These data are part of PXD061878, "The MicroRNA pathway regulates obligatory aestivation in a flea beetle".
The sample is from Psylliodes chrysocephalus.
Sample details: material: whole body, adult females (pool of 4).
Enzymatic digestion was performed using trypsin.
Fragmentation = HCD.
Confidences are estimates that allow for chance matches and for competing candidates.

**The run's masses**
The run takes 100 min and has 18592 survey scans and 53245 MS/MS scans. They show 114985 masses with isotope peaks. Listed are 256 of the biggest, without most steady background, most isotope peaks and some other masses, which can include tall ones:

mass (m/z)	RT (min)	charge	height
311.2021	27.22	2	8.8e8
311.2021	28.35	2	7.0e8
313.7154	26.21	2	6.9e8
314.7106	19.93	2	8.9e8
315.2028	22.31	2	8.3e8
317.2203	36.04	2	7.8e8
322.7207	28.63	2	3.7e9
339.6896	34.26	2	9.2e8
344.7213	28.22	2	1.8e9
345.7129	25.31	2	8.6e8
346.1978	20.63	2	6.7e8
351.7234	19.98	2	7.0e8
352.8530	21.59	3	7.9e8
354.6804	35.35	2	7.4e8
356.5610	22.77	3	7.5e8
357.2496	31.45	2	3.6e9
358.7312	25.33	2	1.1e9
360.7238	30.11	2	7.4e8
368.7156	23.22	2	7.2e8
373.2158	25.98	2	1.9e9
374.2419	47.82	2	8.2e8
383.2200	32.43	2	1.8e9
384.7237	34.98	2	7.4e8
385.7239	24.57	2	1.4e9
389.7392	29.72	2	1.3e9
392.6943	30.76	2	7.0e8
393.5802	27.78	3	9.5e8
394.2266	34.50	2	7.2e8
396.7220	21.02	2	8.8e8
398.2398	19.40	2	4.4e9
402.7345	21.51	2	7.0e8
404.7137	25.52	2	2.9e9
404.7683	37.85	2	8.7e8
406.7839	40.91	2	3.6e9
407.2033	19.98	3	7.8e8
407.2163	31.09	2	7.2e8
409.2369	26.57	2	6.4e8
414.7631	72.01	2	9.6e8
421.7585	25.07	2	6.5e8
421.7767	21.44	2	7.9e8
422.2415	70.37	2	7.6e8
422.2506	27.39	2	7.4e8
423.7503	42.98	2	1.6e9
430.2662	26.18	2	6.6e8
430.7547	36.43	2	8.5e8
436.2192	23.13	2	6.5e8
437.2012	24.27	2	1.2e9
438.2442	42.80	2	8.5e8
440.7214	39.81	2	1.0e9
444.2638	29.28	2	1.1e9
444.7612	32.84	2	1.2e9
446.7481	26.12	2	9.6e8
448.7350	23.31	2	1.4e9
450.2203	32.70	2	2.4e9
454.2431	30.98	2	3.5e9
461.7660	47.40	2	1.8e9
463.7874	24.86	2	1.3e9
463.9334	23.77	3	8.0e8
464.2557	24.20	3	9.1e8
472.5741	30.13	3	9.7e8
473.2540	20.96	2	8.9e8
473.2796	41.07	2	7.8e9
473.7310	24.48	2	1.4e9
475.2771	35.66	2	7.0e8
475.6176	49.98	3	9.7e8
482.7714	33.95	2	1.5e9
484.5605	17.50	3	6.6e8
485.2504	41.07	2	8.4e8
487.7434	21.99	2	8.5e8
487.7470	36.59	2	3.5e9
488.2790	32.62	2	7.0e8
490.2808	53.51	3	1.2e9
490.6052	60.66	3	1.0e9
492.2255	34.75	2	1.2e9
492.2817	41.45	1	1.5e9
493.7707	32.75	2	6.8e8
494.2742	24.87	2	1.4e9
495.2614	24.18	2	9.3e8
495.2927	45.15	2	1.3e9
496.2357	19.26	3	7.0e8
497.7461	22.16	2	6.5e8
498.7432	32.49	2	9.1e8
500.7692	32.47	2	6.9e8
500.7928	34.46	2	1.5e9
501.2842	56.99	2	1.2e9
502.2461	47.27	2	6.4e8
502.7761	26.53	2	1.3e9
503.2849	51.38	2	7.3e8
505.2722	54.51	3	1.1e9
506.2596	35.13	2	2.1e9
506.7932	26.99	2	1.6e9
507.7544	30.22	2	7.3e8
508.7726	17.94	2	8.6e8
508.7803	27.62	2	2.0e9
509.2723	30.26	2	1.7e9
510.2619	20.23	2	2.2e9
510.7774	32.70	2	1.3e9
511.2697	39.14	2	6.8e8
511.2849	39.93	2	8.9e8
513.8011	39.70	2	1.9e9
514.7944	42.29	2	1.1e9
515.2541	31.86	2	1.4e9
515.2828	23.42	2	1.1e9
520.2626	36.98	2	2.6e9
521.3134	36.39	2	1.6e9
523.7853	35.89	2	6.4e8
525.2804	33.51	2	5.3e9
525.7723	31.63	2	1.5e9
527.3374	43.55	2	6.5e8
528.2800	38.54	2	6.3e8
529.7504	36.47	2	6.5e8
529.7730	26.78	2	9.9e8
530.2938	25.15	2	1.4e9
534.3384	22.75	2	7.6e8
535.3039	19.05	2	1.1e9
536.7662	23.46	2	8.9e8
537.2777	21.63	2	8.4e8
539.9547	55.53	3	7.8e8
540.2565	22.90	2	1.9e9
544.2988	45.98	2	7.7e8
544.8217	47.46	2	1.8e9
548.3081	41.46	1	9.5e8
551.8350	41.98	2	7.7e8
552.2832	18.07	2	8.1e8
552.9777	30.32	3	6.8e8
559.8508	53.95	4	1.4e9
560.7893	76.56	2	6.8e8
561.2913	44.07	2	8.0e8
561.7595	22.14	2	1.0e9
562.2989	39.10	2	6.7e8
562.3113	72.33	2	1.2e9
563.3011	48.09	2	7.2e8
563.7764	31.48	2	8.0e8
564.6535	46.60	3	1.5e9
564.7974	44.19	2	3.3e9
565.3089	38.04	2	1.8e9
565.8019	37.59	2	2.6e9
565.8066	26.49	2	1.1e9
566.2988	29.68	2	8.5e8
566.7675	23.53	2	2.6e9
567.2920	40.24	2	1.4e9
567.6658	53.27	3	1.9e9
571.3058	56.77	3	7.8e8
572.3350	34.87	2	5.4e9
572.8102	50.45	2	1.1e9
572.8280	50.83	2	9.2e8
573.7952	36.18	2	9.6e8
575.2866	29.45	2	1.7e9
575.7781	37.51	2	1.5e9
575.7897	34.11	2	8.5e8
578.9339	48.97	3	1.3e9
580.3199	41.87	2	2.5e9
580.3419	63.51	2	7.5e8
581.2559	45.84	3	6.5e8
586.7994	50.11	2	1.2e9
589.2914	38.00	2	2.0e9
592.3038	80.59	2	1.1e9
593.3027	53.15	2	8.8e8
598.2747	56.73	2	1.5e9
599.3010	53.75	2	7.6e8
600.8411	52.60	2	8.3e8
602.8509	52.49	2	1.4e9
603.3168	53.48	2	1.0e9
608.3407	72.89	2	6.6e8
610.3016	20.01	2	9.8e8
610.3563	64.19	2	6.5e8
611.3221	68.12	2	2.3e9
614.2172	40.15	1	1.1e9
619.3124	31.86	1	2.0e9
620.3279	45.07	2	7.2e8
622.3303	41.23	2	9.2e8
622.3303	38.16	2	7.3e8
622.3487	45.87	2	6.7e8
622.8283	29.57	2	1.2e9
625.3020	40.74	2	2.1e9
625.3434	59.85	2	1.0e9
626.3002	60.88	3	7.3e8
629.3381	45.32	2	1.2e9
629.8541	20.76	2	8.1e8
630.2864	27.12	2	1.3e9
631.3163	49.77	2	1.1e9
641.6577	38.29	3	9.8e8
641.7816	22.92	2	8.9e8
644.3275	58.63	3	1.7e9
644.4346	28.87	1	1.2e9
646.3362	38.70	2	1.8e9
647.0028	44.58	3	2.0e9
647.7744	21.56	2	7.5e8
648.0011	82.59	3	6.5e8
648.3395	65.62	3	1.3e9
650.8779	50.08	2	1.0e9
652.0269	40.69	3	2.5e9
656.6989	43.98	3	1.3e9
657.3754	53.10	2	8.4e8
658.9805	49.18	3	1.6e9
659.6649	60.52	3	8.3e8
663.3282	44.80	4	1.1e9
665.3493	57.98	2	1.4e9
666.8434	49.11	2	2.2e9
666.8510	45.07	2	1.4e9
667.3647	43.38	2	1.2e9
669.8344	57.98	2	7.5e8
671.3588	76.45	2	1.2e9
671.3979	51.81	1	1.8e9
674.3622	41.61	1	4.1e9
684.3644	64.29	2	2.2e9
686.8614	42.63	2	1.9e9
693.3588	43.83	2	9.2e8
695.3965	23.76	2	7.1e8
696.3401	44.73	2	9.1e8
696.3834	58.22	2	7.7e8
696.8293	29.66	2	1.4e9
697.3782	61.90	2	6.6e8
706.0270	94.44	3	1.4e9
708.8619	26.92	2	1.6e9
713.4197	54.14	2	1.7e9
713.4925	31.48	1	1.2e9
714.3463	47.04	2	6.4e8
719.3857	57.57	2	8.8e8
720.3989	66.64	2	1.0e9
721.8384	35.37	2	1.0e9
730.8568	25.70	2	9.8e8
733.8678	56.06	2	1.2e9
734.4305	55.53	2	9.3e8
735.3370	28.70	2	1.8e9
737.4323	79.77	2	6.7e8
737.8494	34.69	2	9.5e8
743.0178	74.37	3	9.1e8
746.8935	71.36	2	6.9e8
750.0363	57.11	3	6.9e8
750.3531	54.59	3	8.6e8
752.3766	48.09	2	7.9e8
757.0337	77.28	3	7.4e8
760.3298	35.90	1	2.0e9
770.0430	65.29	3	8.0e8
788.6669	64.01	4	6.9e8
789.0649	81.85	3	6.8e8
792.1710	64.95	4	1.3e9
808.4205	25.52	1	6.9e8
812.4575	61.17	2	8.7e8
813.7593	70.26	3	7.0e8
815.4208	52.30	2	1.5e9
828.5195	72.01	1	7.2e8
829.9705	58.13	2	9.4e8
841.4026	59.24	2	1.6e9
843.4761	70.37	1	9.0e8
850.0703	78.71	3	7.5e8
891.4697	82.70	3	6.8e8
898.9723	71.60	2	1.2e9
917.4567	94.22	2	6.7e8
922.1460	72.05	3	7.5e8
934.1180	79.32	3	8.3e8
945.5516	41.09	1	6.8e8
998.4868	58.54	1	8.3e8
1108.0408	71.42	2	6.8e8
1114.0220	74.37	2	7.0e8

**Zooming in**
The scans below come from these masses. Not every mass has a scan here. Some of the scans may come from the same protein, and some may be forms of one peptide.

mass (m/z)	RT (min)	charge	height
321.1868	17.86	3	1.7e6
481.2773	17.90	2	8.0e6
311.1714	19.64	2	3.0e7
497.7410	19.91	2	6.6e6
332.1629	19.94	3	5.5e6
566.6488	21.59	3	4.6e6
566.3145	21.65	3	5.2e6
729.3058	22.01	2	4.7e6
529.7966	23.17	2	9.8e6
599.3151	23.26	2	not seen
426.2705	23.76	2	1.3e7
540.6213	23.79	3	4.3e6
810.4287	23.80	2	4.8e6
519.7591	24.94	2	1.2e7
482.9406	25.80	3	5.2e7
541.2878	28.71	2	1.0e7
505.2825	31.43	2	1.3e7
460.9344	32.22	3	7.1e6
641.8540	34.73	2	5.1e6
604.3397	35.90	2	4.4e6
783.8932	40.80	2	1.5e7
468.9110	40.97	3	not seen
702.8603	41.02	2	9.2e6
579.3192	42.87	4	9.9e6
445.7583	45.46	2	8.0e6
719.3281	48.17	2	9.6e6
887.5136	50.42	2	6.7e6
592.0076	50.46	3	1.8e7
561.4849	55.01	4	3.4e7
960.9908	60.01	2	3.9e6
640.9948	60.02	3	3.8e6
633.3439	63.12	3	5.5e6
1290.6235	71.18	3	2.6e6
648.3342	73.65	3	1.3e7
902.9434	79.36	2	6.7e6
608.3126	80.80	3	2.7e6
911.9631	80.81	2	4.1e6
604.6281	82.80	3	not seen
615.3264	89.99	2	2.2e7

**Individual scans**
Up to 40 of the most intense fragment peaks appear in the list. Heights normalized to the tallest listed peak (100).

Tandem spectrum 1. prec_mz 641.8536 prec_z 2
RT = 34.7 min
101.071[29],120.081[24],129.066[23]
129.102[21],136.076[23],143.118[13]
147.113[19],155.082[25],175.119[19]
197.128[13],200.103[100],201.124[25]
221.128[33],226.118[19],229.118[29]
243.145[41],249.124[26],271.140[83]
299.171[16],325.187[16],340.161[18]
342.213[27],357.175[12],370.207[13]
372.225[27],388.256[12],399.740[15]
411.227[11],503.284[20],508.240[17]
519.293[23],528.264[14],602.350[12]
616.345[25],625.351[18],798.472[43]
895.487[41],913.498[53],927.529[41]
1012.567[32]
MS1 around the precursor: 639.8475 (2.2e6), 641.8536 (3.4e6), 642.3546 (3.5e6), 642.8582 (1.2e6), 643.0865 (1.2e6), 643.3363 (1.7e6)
Peptide call: not identified

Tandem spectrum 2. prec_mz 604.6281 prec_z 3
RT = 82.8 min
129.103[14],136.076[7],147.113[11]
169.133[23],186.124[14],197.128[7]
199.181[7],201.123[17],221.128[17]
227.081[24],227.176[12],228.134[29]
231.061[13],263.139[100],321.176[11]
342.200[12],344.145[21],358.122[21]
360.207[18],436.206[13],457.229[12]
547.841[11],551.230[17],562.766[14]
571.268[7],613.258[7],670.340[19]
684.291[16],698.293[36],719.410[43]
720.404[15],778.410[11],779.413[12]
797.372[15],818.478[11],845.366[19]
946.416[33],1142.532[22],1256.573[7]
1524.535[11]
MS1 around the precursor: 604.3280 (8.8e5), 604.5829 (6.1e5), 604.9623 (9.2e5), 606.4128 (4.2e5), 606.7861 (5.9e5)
Peptide call: DDILNVPVTFFDDSSK (secure, 99%)
Protein: Uncharacterized protein (PSYICH_LOCUS3200, A0A9P0CL25)
Identified fragments:
y1-H2O	129.103
y1	147.113
b2	231.061
y3	321.176
int DIL	342.200
b3	344.145
y4	436.206
b4	457.229
y5	551.230
y10-H2O 2+	562.766
b5	571.268
b6	670.340
y6	698.293
y7	845.366
y8	946.416
y10	1142.532

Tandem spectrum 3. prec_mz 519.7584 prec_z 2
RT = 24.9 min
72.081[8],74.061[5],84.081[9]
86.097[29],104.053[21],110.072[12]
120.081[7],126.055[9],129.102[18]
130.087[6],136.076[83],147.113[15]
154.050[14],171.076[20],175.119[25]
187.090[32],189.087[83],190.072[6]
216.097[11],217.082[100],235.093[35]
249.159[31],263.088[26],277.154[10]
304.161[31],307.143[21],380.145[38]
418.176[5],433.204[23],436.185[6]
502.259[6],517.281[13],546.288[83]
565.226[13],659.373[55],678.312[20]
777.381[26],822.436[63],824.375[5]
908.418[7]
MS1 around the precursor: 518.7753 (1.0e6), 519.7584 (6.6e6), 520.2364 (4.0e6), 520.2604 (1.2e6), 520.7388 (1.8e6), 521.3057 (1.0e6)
Peptide call: SEYIIEER (secure, 99%)
Protein: Ig-like domain-containing protein (PSYICH_LOCUS13317, A0A9P0D3B4)
Identified fragments:
imm(L/I)	86.097
imm(Y)	136.076
y1	175.119
a2	189.087
b2	217.082
int YI-CO	249.159
int YI	277.154
y2	304.161
b3	380.145
y3	433.204
y4	546.288
y5	659.373
y6	822.436

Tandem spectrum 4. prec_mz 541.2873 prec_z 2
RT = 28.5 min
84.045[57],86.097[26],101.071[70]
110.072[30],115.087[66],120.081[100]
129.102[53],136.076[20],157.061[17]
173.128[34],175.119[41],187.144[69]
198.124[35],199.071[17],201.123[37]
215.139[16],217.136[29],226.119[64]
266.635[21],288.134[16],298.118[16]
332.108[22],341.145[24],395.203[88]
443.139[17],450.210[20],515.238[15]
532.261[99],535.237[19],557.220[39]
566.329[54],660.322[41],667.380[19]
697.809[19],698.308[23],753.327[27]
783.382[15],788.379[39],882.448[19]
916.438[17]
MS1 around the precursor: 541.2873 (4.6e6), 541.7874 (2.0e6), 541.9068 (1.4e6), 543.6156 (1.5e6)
Peptide call: EWVTPPQPK (probable, 90%)
Protein: Ig-like domain-containing protein (PSYICH_LOCUS13317, A0A9P0D3B4)
Identified fragments:
imm(E-H2O)	84.045
imm(Q)	101.071
y1-H2O	129.102
a2	288.134
b2-H2O	298.118
y5	566.329
y6	667.380

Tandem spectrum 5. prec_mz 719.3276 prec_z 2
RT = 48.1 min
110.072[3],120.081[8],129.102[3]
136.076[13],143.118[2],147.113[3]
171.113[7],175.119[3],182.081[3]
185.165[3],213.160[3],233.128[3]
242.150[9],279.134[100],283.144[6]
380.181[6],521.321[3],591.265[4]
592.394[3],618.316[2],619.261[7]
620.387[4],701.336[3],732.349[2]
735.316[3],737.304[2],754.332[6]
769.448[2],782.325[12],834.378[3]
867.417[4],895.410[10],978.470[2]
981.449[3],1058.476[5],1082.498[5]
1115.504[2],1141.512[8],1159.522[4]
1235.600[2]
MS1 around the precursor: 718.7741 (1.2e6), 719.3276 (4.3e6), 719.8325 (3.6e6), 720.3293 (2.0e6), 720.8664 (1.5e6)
Peptide call: unidentified
Part of the spectrum fits: GLAITFVSEEGDAK, charge 2, m/z 718.87; its peaks: y1 147.113, b2 171.113, b3 242.150, y7 735.316, y8 834.378, y9 981.449, y10 1082.498

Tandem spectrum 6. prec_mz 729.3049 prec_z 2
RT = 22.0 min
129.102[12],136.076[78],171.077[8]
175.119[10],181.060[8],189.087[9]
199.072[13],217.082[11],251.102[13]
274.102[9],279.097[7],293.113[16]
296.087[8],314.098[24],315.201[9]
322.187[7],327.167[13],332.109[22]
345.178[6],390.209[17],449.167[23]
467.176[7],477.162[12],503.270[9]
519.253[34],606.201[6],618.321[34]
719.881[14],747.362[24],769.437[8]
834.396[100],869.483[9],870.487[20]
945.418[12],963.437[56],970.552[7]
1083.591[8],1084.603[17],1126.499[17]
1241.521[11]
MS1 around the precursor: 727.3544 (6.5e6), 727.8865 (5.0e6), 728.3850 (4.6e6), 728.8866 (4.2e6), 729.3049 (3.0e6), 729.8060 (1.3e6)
Peptide call: ESDYESEVENTR (secure, 99%)
Protein: Ig-like domain-containing protein (PSYICH_LOCUS13317, A0A9P0D3B4)
Identified fragments:
imm(Y)	136.076
y1	175.119
a2	189.087
b2-H2O	199.072
b2	217.082
int DY-CO	251.102
int DY	279.097
int YE	293.113
b3-H2O	314.098
b3	332.109
y3	390.209
b4-H2O	477.162
y4	519.253
b5-H2O	606.201
y5	618.321
y6	747.362
y7	834.396
y8	963.437
y9	1126.499
y10	1241.521

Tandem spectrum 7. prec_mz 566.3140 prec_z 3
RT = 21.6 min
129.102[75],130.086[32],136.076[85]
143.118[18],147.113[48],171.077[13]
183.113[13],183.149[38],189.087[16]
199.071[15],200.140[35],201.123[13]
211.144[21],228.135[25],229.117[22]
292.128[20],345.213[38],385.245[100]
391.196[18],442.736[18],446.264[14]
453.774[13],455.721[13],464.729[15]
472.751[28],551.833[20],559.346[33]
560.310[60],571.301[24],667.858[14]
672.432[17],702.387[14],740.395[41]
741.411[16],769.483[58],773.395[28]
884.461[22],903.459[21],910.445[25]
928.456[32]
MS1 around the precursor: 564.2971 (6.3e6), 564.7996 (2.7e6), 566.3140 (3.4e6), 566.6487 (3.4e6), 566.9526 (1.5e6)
Peptide call: ESSYKPVHPILTPTK (secure, 99%)
Protein: Ig-like domain-containing protein (PSYICH_LOCUS13317, A0A9P0D3B4)
Identified fragments:
y1-H2O	129.102
y1-NH3	130.086
imm(Y)	136.076
y1	147.113
int PI-CO	183.149
a2	189.087
b2-H2O	199.071
int PI	211.144
y3	345.213
y7 2+	385.245
y4	446.264
y8 2+	453.774
b8-H2O 2+	455.721
b8 2+	464.729
y10 2+	551.833
y5	559.346
parent-H2O 3+	560.310
b12-H2O 2+	667.858
y6	672.432
y7	769.483
b8-H2O	910.445
b8	928.456

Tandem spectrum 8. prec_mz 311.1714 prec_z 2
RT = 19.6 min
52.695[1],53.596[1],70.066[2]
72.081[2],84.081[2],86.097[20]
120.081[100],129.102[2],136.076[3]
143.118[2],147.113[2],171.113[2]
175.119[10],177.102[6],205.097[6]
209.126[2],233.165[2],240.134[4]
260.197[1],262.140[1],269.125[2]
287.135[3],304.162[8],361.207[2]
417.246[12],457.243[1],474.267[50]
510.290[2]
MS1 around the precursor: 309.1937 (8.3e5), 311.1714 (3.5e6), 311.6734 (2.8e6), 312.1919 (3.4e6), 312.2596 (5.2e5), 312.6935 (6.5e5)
Peptide call: no peptide assigned

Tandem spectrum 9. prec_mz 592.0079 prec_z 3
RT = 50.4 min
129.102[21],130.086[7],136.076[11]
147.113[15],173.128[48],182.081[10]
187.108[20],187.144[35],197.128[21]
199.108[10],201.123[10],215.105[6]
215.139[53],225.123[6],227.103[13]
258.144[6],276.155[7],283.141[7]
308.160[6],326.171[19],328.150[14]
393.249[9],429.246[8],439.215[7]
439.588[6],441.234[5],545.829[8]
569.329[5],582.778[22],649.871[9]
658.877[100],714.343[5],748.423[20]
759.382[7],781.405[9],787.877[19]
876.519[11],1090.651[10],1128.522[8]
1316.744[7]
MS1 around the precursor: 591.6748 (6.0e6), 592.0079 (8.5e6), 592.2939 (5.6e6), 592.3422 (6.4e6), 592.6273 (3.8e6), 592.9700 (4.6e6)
Peptide call: EITIPETIKPVIYEK via the M+1 peak (secure, 99%)
Protein: Ig-like domain-containing protein (PSYICH_LOCUS13317, A0A9P0D3B4)
Identified fragments:
y1-H2O	129.102
y1-NH3	130.086
imm(Y)	136.076
y1	147.113
int PV	197.128
int PE-CO	199.108
a2	215.139
b2-H2O	225.123
int PE	227.103
y2-H2O	258.144
y2	276.155
b3-H2O	326.171
int PET	328.150
y3	439.215
int TIPE	441.234
y9 2+	545.829
int PETIK	569.329
y11-H2O 2+	649.871
y11 2+	658.877
y6	748.423
y7	876.519
y9	1090.651
y11	1316.744

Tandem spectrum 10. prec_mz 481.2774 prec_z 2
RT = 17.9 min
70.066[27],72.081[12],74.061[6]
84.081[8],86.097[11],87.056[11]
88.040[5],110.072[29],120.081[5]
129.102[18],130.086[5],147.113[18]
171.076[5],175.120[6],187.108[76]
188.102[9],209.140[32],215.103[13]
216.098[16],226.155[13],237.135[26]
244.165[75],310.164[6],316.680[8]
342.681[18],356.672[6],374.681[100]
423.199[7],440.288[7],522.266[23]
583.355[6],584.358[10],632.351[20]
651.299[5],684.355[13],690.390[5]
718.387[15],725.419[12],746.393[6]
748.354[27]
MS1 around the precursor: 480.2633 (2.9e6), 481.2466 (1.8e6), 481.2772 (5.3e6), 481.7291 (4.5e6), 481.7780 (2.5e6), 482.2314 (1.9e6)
Peptide call: HVGEVPVPK (secure, 99%)
Protein: Ig-like domain-containing protein (PSYICH_LOCUS13317, A0A9P0D3B4)
Identified fragments:
imm(P)	70.066
imm(V)	72.081
imm(K-NH3)	84.081
imm(H)	110.072
y1-H2O	129.102
y1-NH3	130.086
y1	147.113
a2	209.140
y2-H2O	226.155
b2	237.135
y2	244.165
b6 2+	310.164
b4	423.199
y4	440.288
b5	522.266
a7	690.390
b7	718.387
y7	725.419

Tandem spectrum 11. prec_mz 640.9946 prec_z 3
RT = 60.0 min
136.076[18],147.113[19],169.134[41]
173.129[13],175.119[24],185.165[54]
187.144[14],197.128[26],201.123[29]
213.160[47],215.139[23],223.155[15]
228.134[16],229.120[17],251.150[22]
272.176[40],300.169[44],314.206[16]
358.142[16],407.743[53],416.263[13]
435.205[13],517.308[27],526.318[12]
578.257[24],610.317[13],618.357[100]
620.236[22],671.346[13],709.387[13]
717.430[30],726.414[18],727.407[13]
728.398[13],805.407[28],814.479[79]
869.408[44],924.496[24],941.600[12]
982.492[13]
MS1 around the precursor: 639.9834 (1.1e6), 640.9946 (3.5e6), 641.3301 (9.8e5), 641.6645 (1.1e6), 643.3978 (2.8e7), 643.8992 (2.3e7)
Peptide call: VLTPMEFDSSPVTTIQR (secure, 99%)
Protein: Ig-like domain-containing protein (PSYICH_LOCUS13317, A0A9P0D3B4)
Identified fragments:
int PV-CO	169.134
int VT-CO	173.129
y1	175.119
a2	185.165
int LT-CO	187.144
int PV	197.128
int VT	201.123
b2	213.160
int LT	215.139
b3	314.206
int PME	358.142
y7 2+	407.743
y3	416.263
y4	517.308
y5	618.357
int PMEFD	620.236
b6	671.346
y6	717.430
y7	814.479

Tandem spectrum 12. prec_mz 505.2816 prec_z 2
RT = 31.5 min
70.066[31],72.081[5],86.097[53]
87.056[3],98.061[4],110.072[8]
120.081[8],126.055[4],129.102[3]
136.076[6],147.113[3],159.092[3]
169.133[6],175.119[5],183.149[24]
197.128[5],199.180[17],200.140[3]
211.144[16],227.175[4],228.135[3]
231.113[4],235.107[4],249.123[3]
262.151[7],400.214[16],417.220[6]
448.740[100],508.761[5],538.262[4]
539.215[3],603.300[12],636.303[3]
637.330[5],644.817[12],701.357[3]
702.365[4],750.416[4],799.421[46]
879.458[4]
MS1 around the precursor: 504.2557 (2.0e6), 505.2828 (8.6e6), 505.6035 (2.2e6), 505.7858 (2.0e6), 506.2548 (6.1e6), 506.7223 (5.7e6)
Peptide call: IPPVWGANR (secure, 99%)
Protein: Ig-like domain-containing protein (PSYICH_LOCUS13317, A0A9P0D3B4)
Identified fragments:
imm(P)	70.066
imm(V)	72.081
imm(L/I)	86.097
imm(N)	87.056
imm(W)	159.092
int PV-CO	169.133
y1	175.119
a2	183.149
int PV	197.128
b2	211.144
y7 2+	400.214
y4	417.220
y8 2+	448.740
y5	603.300
y6	702.365
y7	799.421
Probable co-eluting peptide: LLSANHEIVFESR, charge 3, m/z 505.60; its peaks: b2 227.175, y2 262.151, y4 538.262, y5 637.330, y6 750.416, y7 879.458

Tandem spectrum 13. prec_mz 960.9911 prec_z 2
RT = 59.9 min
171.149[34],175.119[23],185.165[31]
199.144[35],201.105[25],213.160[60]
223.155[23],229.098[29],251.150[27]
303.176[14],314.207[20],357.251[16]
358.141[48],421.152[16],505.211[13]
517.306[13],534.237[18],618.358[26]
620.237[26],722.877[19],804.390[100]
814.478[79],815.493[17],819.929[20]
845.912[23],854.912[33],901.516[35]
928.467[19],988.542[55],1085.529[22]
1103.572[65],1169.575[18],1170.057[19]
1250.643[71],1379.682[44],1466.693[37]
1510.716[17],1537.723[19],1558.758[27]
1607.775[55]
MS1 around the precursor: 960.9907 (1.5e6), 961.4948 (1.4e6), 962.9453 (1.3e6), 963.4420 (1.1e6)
Same neutral mass as scan 11, in a different charge state and at about the same time. Shared peaks include that scan's b2, b3, y1, y4, y5 and y7.
Peptide call: VLTPMEFDSSPVTTIQR (secure, 99%)
Protein: Ig-like domain-containing protein (PSYICH_LOCUS13317, A0A9P0D3B4)
Identified fragments:
y1	175.119
a2	185.165
b2	213.160
y2	303.176
b3	314.207
int PME	358.141
int PMEF	505.211
y4	517.306
y5	618.358
int PMEFD	620.237
y14 2+	804.390
y7	814.478
y15-H2O 2+	845.912
y15 2+	854.912
y8	901.516
y9	988.542
y10	1103.572
y11	1250.643
y12	1379.682
y13	1510.716
y14	1607.775

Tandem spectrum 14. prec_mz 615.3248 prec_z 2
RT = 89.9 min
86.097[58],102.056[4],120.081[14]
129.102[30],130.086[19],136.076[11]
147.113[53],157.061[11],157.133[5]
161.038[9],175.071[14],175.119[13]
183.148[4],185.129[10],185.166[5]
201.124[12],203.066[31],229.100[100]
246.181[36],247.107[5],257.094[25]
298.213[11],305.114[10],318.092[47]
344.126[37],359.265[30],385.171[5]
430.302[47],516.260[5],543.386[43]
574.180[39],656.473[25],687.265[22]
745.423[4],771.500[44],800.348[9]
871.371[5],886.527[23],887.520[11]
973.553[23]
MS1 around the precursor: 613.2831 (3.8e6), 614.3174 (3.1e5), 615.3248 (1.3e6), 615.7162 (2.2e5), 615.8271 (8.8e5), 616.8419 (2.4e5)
Peptide call: C[+39.9949]ISDDLLALVK (favoured, 75%)
Protein: Uncharacterized protein (PSYICH_LOCUS3200, A0A9P0CL25), if the peptide is right
Identified fragments:
imm(L/I)	86.097
y1-H2O	129.102
y1-NH3	130.086
y1	147.113
int LA-CO	157.133
int SD-CO	175.071
int LA	185.129
int IS	201.124
int SD	203.066
a2	229.100
y2	246.181
b2	257.094
int LLA	298.213
int SDD	318.092
b3	344.126
y3	359.265
y4	430.302
y5	543.386
b5	574.180
y6	656.473
b6	687.265
y7	771.500
b7	800.348
y8	886.527
y9	973.553

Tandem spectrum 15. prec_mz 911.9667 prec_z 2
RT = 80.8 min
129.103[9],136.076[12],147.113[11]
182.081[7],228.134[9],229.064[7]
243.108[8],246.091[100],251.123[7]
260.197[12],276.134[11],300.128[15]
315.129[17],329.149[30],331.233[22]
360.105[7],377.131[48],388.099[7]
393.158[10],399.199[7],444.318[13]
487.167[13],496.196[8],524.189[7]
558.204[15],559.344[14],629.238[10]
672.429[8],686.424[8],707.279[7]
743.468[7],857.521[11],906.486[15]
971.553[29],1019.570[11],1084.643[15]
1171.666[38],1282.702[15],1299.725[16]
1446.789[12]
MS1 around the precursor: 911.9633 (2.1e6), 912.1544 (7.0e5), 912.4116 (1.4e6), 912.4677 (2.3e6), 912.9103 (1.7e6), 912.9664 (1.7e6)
Peptide call: MNMFQSINNALDIALK (secure, 99%)
Protein: 2-oxoisovalerate dehydrogenase subunit beta, mitochondrial (PSYICH_LOCUS10379, A0A9P0GHX0)
Identified fragments:
y1-H2O	129.103
y1	147.113
int IN	228.134
b2-NH3	229.064
b2	246.091
y2	260.197
int FQ	276.134
int NNA	300.128
y3	331.233
b3-NH3	360.105
b3	377.131
int NMF	393.158
y4	444.318
y5	559.344
y6	672.429
y7	743.468
y9	971.553
y10	1084.643
y11	1171.666
y12-NH3	1282.702
y12	1299.725
y13	1446.789

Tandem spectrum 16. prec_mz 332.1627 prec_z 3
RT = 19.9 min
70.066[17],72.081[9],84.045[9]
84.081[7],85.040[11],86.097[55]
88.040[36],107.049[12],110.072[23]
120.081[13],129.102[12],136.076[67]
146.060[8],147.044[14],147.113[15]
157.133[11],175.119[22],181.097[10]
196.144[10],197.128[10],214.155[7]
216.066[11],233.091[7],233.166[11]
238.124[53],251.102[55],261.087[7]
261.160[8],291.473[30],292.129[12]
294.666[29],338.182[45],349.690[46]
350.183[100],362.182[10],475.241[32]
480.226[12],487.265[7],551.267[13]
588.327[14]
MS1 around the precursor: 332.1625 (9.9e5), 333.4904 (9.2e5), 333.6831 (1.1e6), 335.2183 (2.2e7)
Peptide call: DYQLHYR (secure, 98%)
Protein: Ig-like domain-containing protein (PSYICH_LOCUS13317, A0A9P0D3B4)
Identified fragments:
imm(Q-NH3)	84.045
imm(L/I)	86.097
a1	88.040
imm(H)	110.072
imm(Y)	136.076
y1	175.119
y3 2+	238.124
a2	251.102
b2-H2O	261.087
int YQ	292.129
y4 2+	294.666
y2	338.182
y5-NH3 2+	350.183
y3	475.241
y4	588.327

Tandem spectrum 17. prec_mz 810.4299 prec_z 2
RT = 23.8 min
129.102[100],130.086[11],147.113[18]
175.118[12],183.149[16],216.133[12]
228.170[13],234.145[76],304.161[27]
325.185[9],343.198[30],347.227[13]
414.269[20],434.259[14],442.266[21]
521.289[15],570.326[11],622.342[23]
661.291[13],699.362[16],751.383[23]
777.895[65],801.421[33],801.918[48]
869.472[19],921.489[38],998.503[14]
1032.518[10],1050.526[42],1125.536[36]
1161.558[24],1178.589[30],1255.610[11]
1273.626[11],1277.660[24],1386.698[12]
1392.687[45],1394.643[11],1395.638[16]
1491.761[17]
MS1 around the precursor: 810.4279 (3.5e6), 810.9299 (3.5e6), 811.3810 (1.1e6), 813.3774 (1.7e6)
Peptide call: KVDVQEGIETSSISK (secure, 99%)
Protein: Ig-like domain-containing protein (PSYICH_LOCUS13317, A0A9P0D3B4)
Identified fragments:
y1-H2O	129.102
y1-NH3	130.086
y1	147.113
y2-H2O	216.133
b2	228.170
y2	234.145
b3-H2O	325.185
b3	343.198
y3	347.227
a4	414.269
y4	434.259
b4	442.266
y5	521.289
b5	570.326
y6	622.342
b6	699.362
y7	751.383
parent-H2O 2+	801.421
parent-NH3 2+	801.918
b8	869.472
y9	921.489
b9	998.503
y10-H2O	1032.518
y10	1050.526
y11-NH3	1161.558
y11	1178.589
b12-H2O	1255.610
b12	1273.626
y12	1277.660
b13	1386.698
y13	1392.687
y14	1491.761

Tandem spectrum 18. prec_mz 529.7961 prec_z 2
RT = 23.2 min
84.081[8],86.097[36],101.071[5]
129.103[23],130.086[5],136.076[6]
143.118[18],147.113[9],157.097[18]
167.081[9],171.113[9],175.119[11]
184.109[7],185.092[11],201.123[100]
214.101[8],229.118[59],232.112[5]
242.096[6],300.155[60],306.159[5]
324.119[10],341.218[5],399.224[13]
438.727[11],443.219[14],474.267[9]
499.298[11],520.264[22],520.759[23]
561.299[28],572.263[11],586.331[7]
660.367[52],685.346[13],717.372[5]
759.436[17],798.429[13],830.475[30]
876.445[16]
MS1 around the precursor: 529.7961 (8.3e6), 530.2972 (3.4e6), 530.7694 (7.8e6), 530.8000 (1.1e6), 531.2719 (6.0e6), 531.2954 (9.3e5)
Peptide call: DIAVVSGQAAK (secure, 99%)
Protein: Ig-like domain-containing protein (PSYICH_LOCUS13317, A0A9P0D3B4)
Identified fragments:
imm(K-NH3)	84.081
imm(L/I)	86.097
imm(Q)	101.071
y1-H2O	129.103
y1-NH3	130.086
int AV-CO	143.118
y1	147.113
int AV	171.113
a2	201.123
b2	229.118
b3	300.155
b4	399.224
y5	474.267
y6	561.299
y7	660.367
y8	759.436
y9	830.475

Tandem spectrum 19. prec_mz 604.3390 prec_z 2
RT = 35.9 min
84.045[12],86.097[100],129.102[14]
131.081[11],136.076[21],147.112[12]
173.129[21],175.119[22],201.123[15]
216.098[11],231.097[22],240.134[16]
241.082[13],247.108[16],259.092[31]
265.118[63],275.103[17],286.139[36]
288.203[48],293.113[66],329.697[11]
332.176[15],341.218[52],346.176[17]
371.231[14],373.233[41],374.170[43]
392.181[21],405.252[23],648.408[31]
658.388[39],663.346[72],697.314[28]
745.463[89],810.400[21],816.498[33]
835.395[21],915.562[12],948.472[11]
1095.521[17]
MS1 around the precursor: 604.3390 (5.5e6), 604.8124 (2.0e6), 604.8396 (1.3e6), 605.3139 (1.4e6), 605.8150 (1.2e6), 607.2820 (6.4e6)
Peptide call: EYVAPPPLPPK (secure, 99%)
Protein: Ig-like domain-containing protein (PSYICH_LOCUS13317, A0A9P0D3B4)
Identified fragments:
imm(E-H2O)	84.045
imm(L/I)	86.097
y1-H2O	129.102
imm(Y)	136.076
y1	147.112
a2	265.118
b2-H2O	275.103
b2	293.113
y3	341.218
y7 2+	373.233
b3-H2O	374.170
b3	392.181
int PPPL	405.252
y6	648.408
y7	745.463
y8	816.498
y9	915.562

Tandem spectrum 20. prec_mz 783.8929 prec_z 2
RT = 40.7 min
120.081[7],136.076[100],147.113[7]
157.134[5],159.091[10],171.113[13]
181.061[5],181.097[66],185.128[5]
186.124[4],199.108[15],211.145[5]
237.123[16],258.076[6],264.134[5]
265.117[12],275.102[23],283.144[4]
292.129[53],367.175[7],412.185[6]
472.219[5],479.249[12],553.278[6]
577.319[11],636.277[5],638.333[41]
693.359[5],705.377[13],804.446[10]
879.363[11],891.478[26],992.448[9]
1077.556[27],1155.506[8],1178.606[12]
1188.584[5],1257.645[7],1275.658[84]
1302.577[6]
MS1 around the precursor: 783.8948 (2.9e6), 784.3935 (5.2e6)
Peptide call: YQPTWSVQSTLEK (secure, 99%)
Protein: Ig-like domain-containing protein (PSYICH_LOCUS13317, A0A9P0D3B4)
Identified fragments:
imm(Y)	136.076
y1	147.113
imm(W)	159.091
int PT-CO	171.113
int PT-H2O	181.097
int PT	199.108
a2	264.134
b2-NH3	275.102
b2	292.129
b4-H2O	472.219
y5	577.319
y11 2+	638.333
y12-H2O 2+	693.359
y6	705.377
y7	804.446
y8	891.478
y9	1077.556
y10	1178.606
y11-H2O	1257.645
y11	1275.658

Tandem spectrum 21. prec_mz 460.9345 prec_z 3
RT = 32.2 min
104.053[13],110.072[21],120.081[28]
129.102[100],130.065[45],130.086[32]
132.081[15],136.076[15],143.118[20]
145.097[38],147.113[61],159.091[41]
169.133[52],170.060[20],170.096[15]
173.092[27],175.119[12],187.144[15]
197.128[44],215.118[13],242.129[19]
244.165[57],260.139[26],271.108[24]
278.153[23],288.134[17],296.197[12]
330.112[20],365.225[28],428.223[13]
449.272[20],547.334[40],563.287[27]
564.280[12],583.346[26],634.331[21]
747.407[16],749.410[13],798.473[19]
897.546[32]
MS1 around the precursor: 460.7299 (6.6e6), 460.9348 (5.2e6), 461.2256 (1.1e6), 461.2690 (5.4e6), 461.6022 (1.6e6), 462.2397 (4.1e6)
Peptide call: WTPVVSKPEIPK (secure, 99%)
Protein: Ig-like domain-containing protein (PSYICH_LOCUS13317, A0A9P0D3B4)
Identified fragments:
y1-H2O	129.102
y1-NH3	130.086
y1	147.113
imm(W)	159.091
y2	244.165
a2	260.139
b2	288.134
int PVV	296.197
y10 3+	365.225
y8 2+	449.272
y10 2+	547.334
y5	583.346
y7	798.473
y8	897.546

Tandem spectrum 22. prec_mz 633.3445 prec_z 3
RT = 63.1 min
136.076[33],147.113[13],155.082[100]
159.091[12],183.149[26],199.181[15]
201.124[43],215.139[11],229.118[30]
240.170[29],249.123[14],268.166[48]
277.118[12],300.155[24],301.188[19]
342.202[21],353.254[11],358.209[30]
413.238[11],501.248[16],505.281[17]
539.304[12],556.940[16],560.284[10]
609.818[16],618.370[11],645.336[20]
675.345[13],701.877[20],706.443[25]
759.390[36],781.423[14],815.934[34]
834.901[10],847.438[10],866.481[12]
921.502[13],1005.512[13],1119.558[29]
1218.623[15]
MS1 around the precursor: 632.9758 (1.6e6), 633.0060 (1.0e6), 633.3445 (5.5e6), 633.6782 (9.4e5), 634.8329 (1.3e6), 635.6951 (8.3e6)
Peptide call: GPIIDLAVNSHYLFGPGK (secure, 99%)
Protein: FXNA-like protease (PSYICH_LOCUS11390, A0A9P0GIS0)
Identified fragments:
imm(Y)	136.076
y1	147.113
b2	155.082
int ID-CO	201.124
int ID	229.118
a3	240.170
b3	268.166
int DLA	300.155
y3	301.188
int IID	342.202
y4	358.209
int IDLA	413.238
int SHYL	501.248
y5	505.281
y10 2+	560.284
y11 2+	609.818
y12 2+	645.336
y13 2+	701.877
y14 2+	759.390
y7	781.423
y15 2+	815.934
y9	1005.512
y10	1119.558
y11	1218.623

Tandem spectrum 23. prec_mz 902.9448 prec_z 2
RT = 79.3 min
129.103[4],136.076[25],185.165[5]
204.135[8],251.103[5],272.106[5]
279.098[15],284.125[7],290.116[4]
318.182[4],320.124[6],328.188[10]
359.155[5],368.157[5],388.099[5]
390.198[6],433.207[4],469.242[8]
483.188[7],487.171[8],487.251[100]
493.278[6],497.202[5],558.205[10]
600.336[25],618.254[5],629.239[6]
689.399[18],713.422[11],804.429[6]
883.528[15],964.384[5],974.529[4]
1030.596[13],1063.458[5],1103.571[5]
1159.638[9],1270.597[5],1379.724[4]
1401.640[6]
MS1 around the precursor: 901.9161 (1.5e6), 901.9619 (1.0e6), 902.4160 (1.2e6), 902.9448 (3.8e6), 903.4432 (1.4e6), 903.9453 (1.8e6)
Peptide call: YDFGYEFGIILPGEGK (secure, 99%)
Protein: Ig-like domain-containing protein (PSYICH_LOCUS13317, A0A9P0D3B4)
Identified fragments:
y1-H2O	129.103
imm(Y)	136.076
y2	204.135
a2	251.103
b2	279.098
int PGE	284.125
int FGI	318.182
int DFG	320.124
y4	390.198
y5-H2O	469.242
b4	483.188
y5	487.251
int FGYE	497.202
y6	600.336
y7	713.422
y9	883.528
y10	1030.596
y11	1159.638
y13	1379.724

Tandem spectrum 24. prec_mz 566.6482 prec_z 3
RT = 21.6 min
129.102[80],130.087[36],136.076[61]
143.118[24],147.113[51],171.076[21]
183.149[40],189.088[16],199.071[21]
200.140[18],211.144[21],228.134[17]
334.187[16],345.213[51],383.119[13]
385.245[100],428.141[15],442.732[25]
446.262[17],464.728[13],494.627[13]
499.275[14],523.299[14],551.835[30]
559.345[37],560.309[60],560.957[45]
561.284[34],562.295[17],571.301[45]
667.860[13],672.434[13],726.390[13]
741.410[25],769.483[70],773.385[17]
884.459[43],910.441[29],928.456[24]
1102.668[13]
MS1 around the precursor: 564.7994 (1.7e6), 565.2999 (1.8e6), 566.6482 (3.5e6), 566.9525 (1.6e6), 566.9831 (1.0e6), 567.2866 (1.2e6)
Peptide call: ESSYKPVHPILTPTK via the M+1 peak (secure, 99%)
Protein: Ig-like domain-containing protein (PSYICH_LOCUS13317, A0A9P0D3B4)
Identified fragments:
y1-H2O	129.102
y1-NH3	130.087
imm(Y)	136.076
y1	147.113
int PI-CO	183.149
a2	189.088
b2-H2O	199.071
int PI	211.144
int PVH	334.187
y3	345.213
y7 2+	385.245
y4	446.262
b8 2+	464.728
y14 3+	523.299
y10 2+	551.835
y5	559.345
parent-H2O 3+	560.309
b10-NH3 2+	561.284
b12-H2O 2+	667.860
y6	672.434
y7	769.483
b7-H2O	773.385
b8-H2O	910.441
b8	928.456
y10	1102.668

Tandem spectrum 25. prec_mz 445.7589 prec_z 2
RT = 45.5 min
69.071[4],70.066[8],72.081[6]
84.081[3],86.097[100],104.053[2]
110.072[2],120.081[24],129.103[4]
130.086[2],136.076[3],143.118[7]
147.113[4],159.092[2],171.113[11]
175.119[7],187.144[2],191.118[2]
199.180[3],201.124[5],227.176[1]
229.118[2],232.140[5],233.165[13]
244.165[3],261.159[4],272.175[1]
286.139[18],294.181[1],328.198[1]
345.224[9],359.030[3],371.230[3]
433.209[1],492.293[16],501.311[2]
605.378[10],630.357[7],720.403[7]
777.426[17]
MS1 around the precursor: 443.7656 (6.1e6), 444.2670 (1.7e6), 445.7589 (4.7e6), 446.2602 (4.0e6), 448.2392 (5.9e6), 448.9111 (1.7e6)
Peptide call: IGDLFLGR (secure, 99%)
Protein: non-specific serine/threonine protein kinase (PSYICH_LOCUS6047, A0A9P0CVM5)
Identified fragments:
imm(L/I)	86.097
imm(F)	120.081
a2	143.118
b2	171.113
y1	175.119
int DL-CO	201.124
int DL	229.118
y2	232.140
int LF-CO	233.165
int LF	261.159
b3	286.139
y3-NH3	328.198
y3	345.224
int GDLF	433.209
y4	492.293
y5	605.378
y6	720.403
y7	777.426

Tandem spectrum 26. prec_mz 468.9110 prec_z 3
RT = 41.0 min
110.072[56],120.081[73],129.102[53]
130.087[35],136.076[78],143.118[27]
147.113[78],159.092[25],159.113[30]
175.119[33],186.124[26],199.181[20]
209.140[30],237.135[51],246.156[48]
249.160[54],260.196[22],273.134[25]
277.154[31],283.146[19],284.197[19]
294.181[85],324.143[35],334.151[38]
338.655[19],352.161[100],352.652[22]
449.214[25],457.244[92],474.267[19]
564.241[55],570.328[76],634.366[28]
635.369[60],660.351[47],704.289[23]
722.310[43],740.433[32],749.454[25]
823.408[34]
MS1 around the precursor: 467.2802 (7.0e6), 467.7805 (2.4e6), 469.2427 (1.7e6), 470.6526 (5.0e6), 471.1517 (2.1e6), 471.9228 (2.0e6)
Peptide call: HVDPDTGLIYFK (secure, 99%)
Protein: Ig-like domain-containing protein (PSYICH_LOCUS13317, A0A9P0D3B4)
Identified fragments:
imm(H)	110.072
imm(F)	120.081
y1-H2O	129.102
y1-NH3	130.087
imm(Y)	136.076
y1	147.113
a2	209.140
b2	237.135
y2-NH3	277.154
int GLI	284.197
y2	294.181
b6-H2O 2+	324.143
b3-H2O	334.151
b3	352.161
b7-H2O 2+	352.652
b4	449.214
y3	457.244
b5	564.241
y4	570.328
b7	722.310
y6	740.433

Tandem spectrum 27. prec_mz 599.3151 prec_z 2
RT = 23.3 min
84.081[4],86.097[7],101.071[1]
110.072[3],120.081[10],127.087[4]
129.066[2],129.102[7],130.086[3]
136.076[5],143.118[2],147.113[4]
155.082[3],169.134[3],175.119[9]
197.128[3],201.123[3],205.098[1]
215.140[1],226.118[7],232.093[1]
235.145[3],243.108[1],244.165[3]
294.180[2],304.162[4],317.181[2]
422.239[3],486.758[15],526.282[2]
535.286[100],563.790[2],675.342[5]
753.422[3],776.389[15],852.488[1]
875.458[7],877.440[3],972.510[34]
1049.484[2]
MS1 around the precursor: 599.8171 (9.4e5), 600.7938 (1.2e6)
Peptide call: AGPPVTTNIGDR (secure, 99%)
Protein: EamA domain-containing protein (PSYICH_LOCUS15324, A0A9P0D5E2)
Identified fragments:
imm(L/I)	86.097
a2	101.071
int GP-CO	127.087
b2	129.066
int GP	155.082
int PV-CO	169.134
y1	175.119
int PV	197.128
int VT	201.123
b3	226.118
int PPV	294.180
b5	422.239
y9 2+	486.758
y10-H2O 2+	526.282
y10 2+	535.286
y11 2+	563.790
y6	675.342
y7	776.389
y8	875.458
y9	972.510

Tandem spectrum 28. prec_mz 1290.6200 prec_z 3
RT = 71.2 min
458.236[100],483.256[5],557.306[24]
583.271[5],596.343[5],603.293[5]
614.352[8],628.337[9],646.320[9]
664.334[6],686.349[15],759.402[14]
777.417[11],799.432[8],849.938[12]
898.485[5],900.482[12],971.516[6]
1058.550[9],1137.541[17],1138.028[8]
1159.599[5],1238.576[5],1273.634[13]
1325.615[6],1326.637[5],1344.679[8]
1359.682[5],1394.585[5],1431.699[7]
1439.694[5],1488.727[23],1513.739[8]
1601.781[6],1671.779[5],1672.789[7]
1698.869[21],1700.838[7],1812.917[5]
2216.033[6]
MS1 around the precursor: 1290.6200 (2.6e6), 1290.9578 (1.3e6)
Peptide call: LTISQAYPEDAGIYTC[+57.0215]TATNPIGSANTSATLEVPGER via the M+1 peak (favoured, 80%); alternatively LTISQAYPEDAGIYTC[+57.0215]TATN[+0.9840]PIGSANTSATLEVPGER (outside chance, 15%)
Either deamidation, or the instrument picked a heavier isotope.
Protein: Ig-like domain-containing protein (PSYICH_LOCUS13317, A0A9P0D3B4)
Identified fragments (first sequence):
y4	458.236
y5	557.306
int PEDAGI	583.271
b6-H2O	596.343
b6	614.352
y13-NH3 2+	664.334
y6	686.349
b7-H2O	759.402
b7	777.417
y7	799.432
y17 2+	849.938
y8	900.482
y9	971.516
y10	1058.550
y11	1159.599
y12	1273.634
y13	1344.679
b13	1359.682
y14	1431.699
y15	1488.727
y17	1698.869
y18	1812.917

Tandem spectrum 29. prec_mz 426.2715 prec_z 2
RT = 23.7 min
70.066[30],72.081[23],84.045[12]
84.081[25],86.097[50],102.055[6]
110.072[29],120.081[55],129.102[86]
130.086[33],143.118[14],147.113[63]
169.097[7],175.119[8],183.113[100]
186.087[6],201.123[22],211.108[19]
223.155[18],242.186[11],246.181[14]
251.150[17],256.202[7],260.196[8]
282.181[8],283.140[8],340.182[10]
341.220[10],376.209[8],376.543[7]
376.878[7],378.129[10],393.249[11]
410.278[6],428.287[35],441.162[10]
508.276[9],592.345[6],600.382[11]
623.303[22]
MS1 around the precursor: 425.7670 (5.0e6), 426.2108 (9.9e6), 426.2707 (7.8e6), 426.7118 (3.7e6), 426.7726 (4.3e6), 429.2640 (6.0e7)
Peptide call: [-17.0265]-QALKPALK (probable, 90%)
Protein: Ig-like domain-containing protein (PSYICH_LOCUS13317, A0A9P0D3B4)
Identified fragments:
imm(P)	70.066
a1	84.045
imm(K-NH3)	84.081
imm(L/I)	86.097
y1-H2O	129.102
y1-NH3	130.086
y1	147.113
y2-H2O	242.186
y2	260.196
int PAL	282.181
y4-H2O	410.278
y4	428.287
b6	592.345

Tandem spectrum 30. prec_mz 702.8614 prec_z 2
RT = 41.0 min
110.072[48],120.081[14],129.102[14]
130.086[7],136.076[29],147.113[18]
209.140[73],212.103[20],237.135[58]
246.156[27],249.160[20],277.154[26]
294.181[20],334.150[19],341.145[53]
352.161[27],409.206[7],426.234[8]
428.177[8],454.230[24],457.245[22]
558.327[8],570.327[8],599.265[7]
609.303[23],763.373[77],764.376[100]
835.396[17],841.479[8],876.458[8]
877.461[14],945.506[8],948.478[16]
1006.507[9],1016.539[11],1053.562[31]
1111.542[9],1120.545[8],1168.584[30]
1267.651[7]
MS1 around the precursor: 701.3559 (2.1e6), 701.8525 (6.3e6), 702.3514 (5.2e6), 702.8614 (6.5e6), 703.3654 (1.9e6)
The same neutral mass as scan 26, in a different charge state and at about the same time. The peaks in common include that scan's b2, b3, y1, y2, y3 and y4.
Peptide call: HVDPDTGLIYFK (secure, 99%)
Protein: Ig-like domain-containing protein (PSYICH_LOCUS13317, A0A9P0D3B4)
Identified fragments:
imm(H)	110.072
imm(F)	120.081
y1-H2O	129.102
y1-NH3	130.086
imm(Y)	136.076
y1	147.113
a2	209.140
b2	237.135
y2-NH3	277.154
y2	294.181
b3-H2O	334.150
b3	352.161
y3	457.245
y4	570.327
b8	835.396
y7	841.479
b9	948.478
y9	1053.562
b10	1111.542
y10	1168.584
y11	1267.651

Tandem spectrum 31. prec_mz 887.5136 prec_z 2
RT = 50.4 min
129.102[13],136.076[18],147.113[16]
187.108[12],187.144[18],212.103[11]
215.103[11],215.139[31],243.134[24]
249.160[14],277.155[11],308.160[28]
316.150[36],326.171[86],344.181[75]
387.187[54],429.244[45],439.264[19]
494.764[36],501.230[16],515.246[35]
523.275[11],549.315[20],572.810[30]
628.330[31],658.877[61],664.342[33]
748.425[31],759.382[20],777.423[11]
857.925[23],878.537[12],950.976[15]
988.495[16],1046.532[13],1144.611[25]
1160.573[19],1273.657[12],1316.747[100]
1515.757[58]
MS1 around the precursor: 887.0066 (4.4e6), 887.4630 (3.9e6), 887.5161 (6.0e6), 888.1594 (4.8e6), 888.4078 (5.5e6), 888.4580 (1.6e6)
Peptide call: EITIPETIKPVIYEK via the M+1 peak (favoured, 65%)
Protein: Ig-like domain-containing protein (PSYICH_LOCUS13317, A0A9P0D3B4), if the peptide is right
Identified fragments:
y1-H2O	129.102
imm(Y)	136.076
y1	147.113
a2	215.139
b2	243.134
b3-H2O	326.171
b3	344.181
y11 2+	658.877
y6	748.425
y11	1316.747

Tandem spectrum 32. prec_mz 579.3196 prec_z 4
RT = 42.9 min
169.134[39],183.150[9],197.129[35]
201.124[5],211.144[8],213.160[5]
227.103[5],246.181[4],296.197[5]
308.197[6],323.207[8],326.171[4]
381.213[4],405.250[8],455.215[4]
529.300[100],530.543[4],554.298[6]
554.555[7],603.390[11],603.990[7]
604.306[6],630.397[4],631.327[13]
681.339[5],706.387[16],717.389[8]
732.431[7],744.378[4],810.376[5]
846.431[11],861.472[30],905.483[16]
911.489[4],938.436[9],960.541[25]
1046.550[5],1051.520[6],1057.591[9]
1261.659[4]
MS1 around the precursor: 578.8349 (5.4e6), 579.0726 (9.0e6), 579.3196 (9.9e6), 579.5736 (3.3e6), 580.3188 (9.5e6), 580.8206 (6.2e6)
Peptide call: VPPPLPPKPEPLIQEYHSFK via the M+1 peak (probable, 90%)
Protein: Ig-like domain-containing protein (PSYICH_LOCUS13317, A0A9P0D3B4)
Identified fragments:
a2	169.134
b2	197.129
int PPL	308.197
int PPK	323.207
y3	381.213
b8-NH3 2+	405.250
y15 3+	603.990
int PPLPPK	630.397
y10 2+	631.327
y5	681.339
y18 3+	706.387
y12 2+	744.378
y6	810.376
y15 2+	905.483
y7	938.436
y8	1051.520
y10	1261.659

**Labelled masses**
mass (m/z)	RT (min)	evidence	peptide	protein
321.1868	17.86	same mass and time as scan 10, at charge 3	HVGEVPVPK	Ig-like domain-containing protein (A0A9P0D3B4)
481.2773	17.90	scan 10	HVGEVPVPK	Ig-like domain-containing protein (A0A9P0D3B4)
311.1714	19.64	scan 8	unknown	-
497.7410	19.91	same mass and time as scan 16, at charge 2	DYQLHYR	Ig-like domain-containing protein (A0A9P0D3B4)
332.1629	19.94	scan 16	DYQLHYR	Ig-like domain-containing protein (A0A9P0D3B4)
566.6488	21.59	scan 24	ESSYKPVHPILTPTK via the M+1 peak	Ig-like domain-containing protein (A0A9P0D3B4)
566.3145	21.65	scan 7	ESSYKPVHPILTPTK	Ig-like domain-containing protein (A0A9P0D3B4)
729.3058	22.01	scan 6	ESDYESEVENTR	Ig-like domain-containing protein (A0A9P0D3B4)
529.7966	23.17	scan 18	DIAVVSGQAAK	Ig-like domain-containing protein (A0A9P0D3B4)
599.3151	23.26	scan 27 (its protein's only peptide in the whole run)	AGPPVTTNIGDR	EamA domain-containing protein (A0A9P0D5E2) (rests on one peptide)
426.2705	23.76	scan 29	[-17.0265]-QALKPALK	Ig-like domain-containing protein (A0A9P0D3B4)
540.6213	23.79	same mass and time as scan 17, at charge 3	KVDVQEGIETSSISK	Ig-like domain-containing protein (A0A9P0D3B4)
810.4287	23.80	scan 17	KVDVQEGIETSSISK	Ig-like domain-containing protein (A0A9P0D3B4)
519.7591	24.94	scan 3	SEYIIEER	Ig-like domain-containing protein (A0A9P0D3B4)
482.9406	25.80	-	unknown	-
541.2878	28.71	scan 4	EWVTPPQPK	Ig-like domain-containing protein (A0A9P0D3B4)
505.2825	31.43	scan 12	IPPVWGANR	Ig-like domain-containing protein (A0A9P0D3B4)
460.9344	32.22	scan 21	WTPVVSKPEIPK	Ig-like domain-containing protein (A0A9P0D3B4)
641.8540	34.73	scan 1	unknown	-
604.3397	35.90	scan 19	EYVAPPPLPPK	Ig-like domain-containing protein (A0A9P0D3B4)
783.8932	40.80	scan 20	YQPTWSVQSTLEK	Ig-like domain-containing protein (A0A9P0D3B4)
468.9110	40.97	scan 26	HVDPDTGLIYFK	Ig-like domain-containing protein (A0A9P0D3B4)
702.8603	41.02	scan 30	HVDPDTGLIYFK	Ig-like domain-containing protein (A0A9P0D3B4)
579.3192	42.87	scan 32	VPPPLPPKPEPLIQEYHSFK via the M+1 peak	Ig-like domain-containing protein (A0A9P0D3B4)
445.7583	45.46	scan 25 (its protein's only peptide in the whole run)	IGDLFLGR	non-specific serine/threonine protein kinase (A0A9P0CVM5) (rests on one peptide)
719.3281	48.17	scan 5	unknown	-
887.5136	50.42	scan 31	EITIPETIKPVIYEK via the M+1 peak (uncertain)	Ig-like domain-containing protein (A0A9P0D3B4), if the peptide is right
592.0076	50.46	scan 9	EITIPETIKPVIYEK via the M+1 peak	Ig-like domain-containing protein (A0A9P0D3B4)
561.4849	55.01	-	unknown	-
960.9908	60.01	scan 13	VLTPMEFDSSPVTTIQR	Ig-like domain-containing protein (A0A9P0D3B4)
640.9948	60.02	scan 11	VLTPMEFDSSPVTTIQR	Ig-like domain-containing protein (A0A9P0D3B4)
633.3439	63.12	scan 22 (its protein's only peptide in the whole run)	GPIIDLAVNSHYLFGPGK	FXNA-like protease (A0A9P0GIS0) (rests on one peptide)
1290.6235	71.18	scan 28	LTISQAYPEDAGIYTC[+57.0215]TATNPIGSANTSATLEVPGER via the M+1 peak (uncertain)	Ig-like domain-containing protein (A0A9P0D3B4)
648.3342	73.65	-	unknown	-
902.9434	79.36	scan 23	YDFGYEFGIILPGEGK	Ig-like domain-containing protein (A0A9P0D3B4)
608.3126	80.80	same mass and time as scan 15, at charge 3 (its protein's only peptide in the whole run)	MNMFQSINNALDIALK	2-oxoisovalerate dehydrogenase subunit beta, mitochondrial (A0A9P0GHX0) (rests on one peptide)
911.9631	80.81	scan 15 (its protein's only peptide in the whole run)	MNMFQSINNALDIALK	2-oxoisovalerate dehydrogenase subunit beta, mitochondrial (A0A9P0GHX0) (rests on one peptide)
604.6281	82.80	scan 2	DDILNVPVTFFDDSSK	Uncharacterized protein (A0A9P0CL25)
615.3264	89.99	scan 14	C[+39.9949]ISDDLLALVK (uncertain)	Uncharacterized protein (A0A9P0CL25), if the peptide is right

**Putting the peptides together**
- Scans 3, 4, 6, 7, 9, 10, 11, 12, 13, 16, 17, 18, 19, 20, 21, 23, 24, 26, 28, 29, 30 and 32: 19 peptides of Ig-like domain-containing protein (PSYICH_LOCUS13317, A0A9P0D3B4). These scans cover residues 2544-2558, 2579-2593, 2598-2617, 2797-2809, 2811-2822, 2849-2856, 2934-2942, 2951-2961, 3272-3295, 3460-3471, 3508-3524, 3615-3622, 3645-3681, 3822-3832, 3859-3865 and 3871-3907 of its 3913 residues. Scan 31 may belong here too.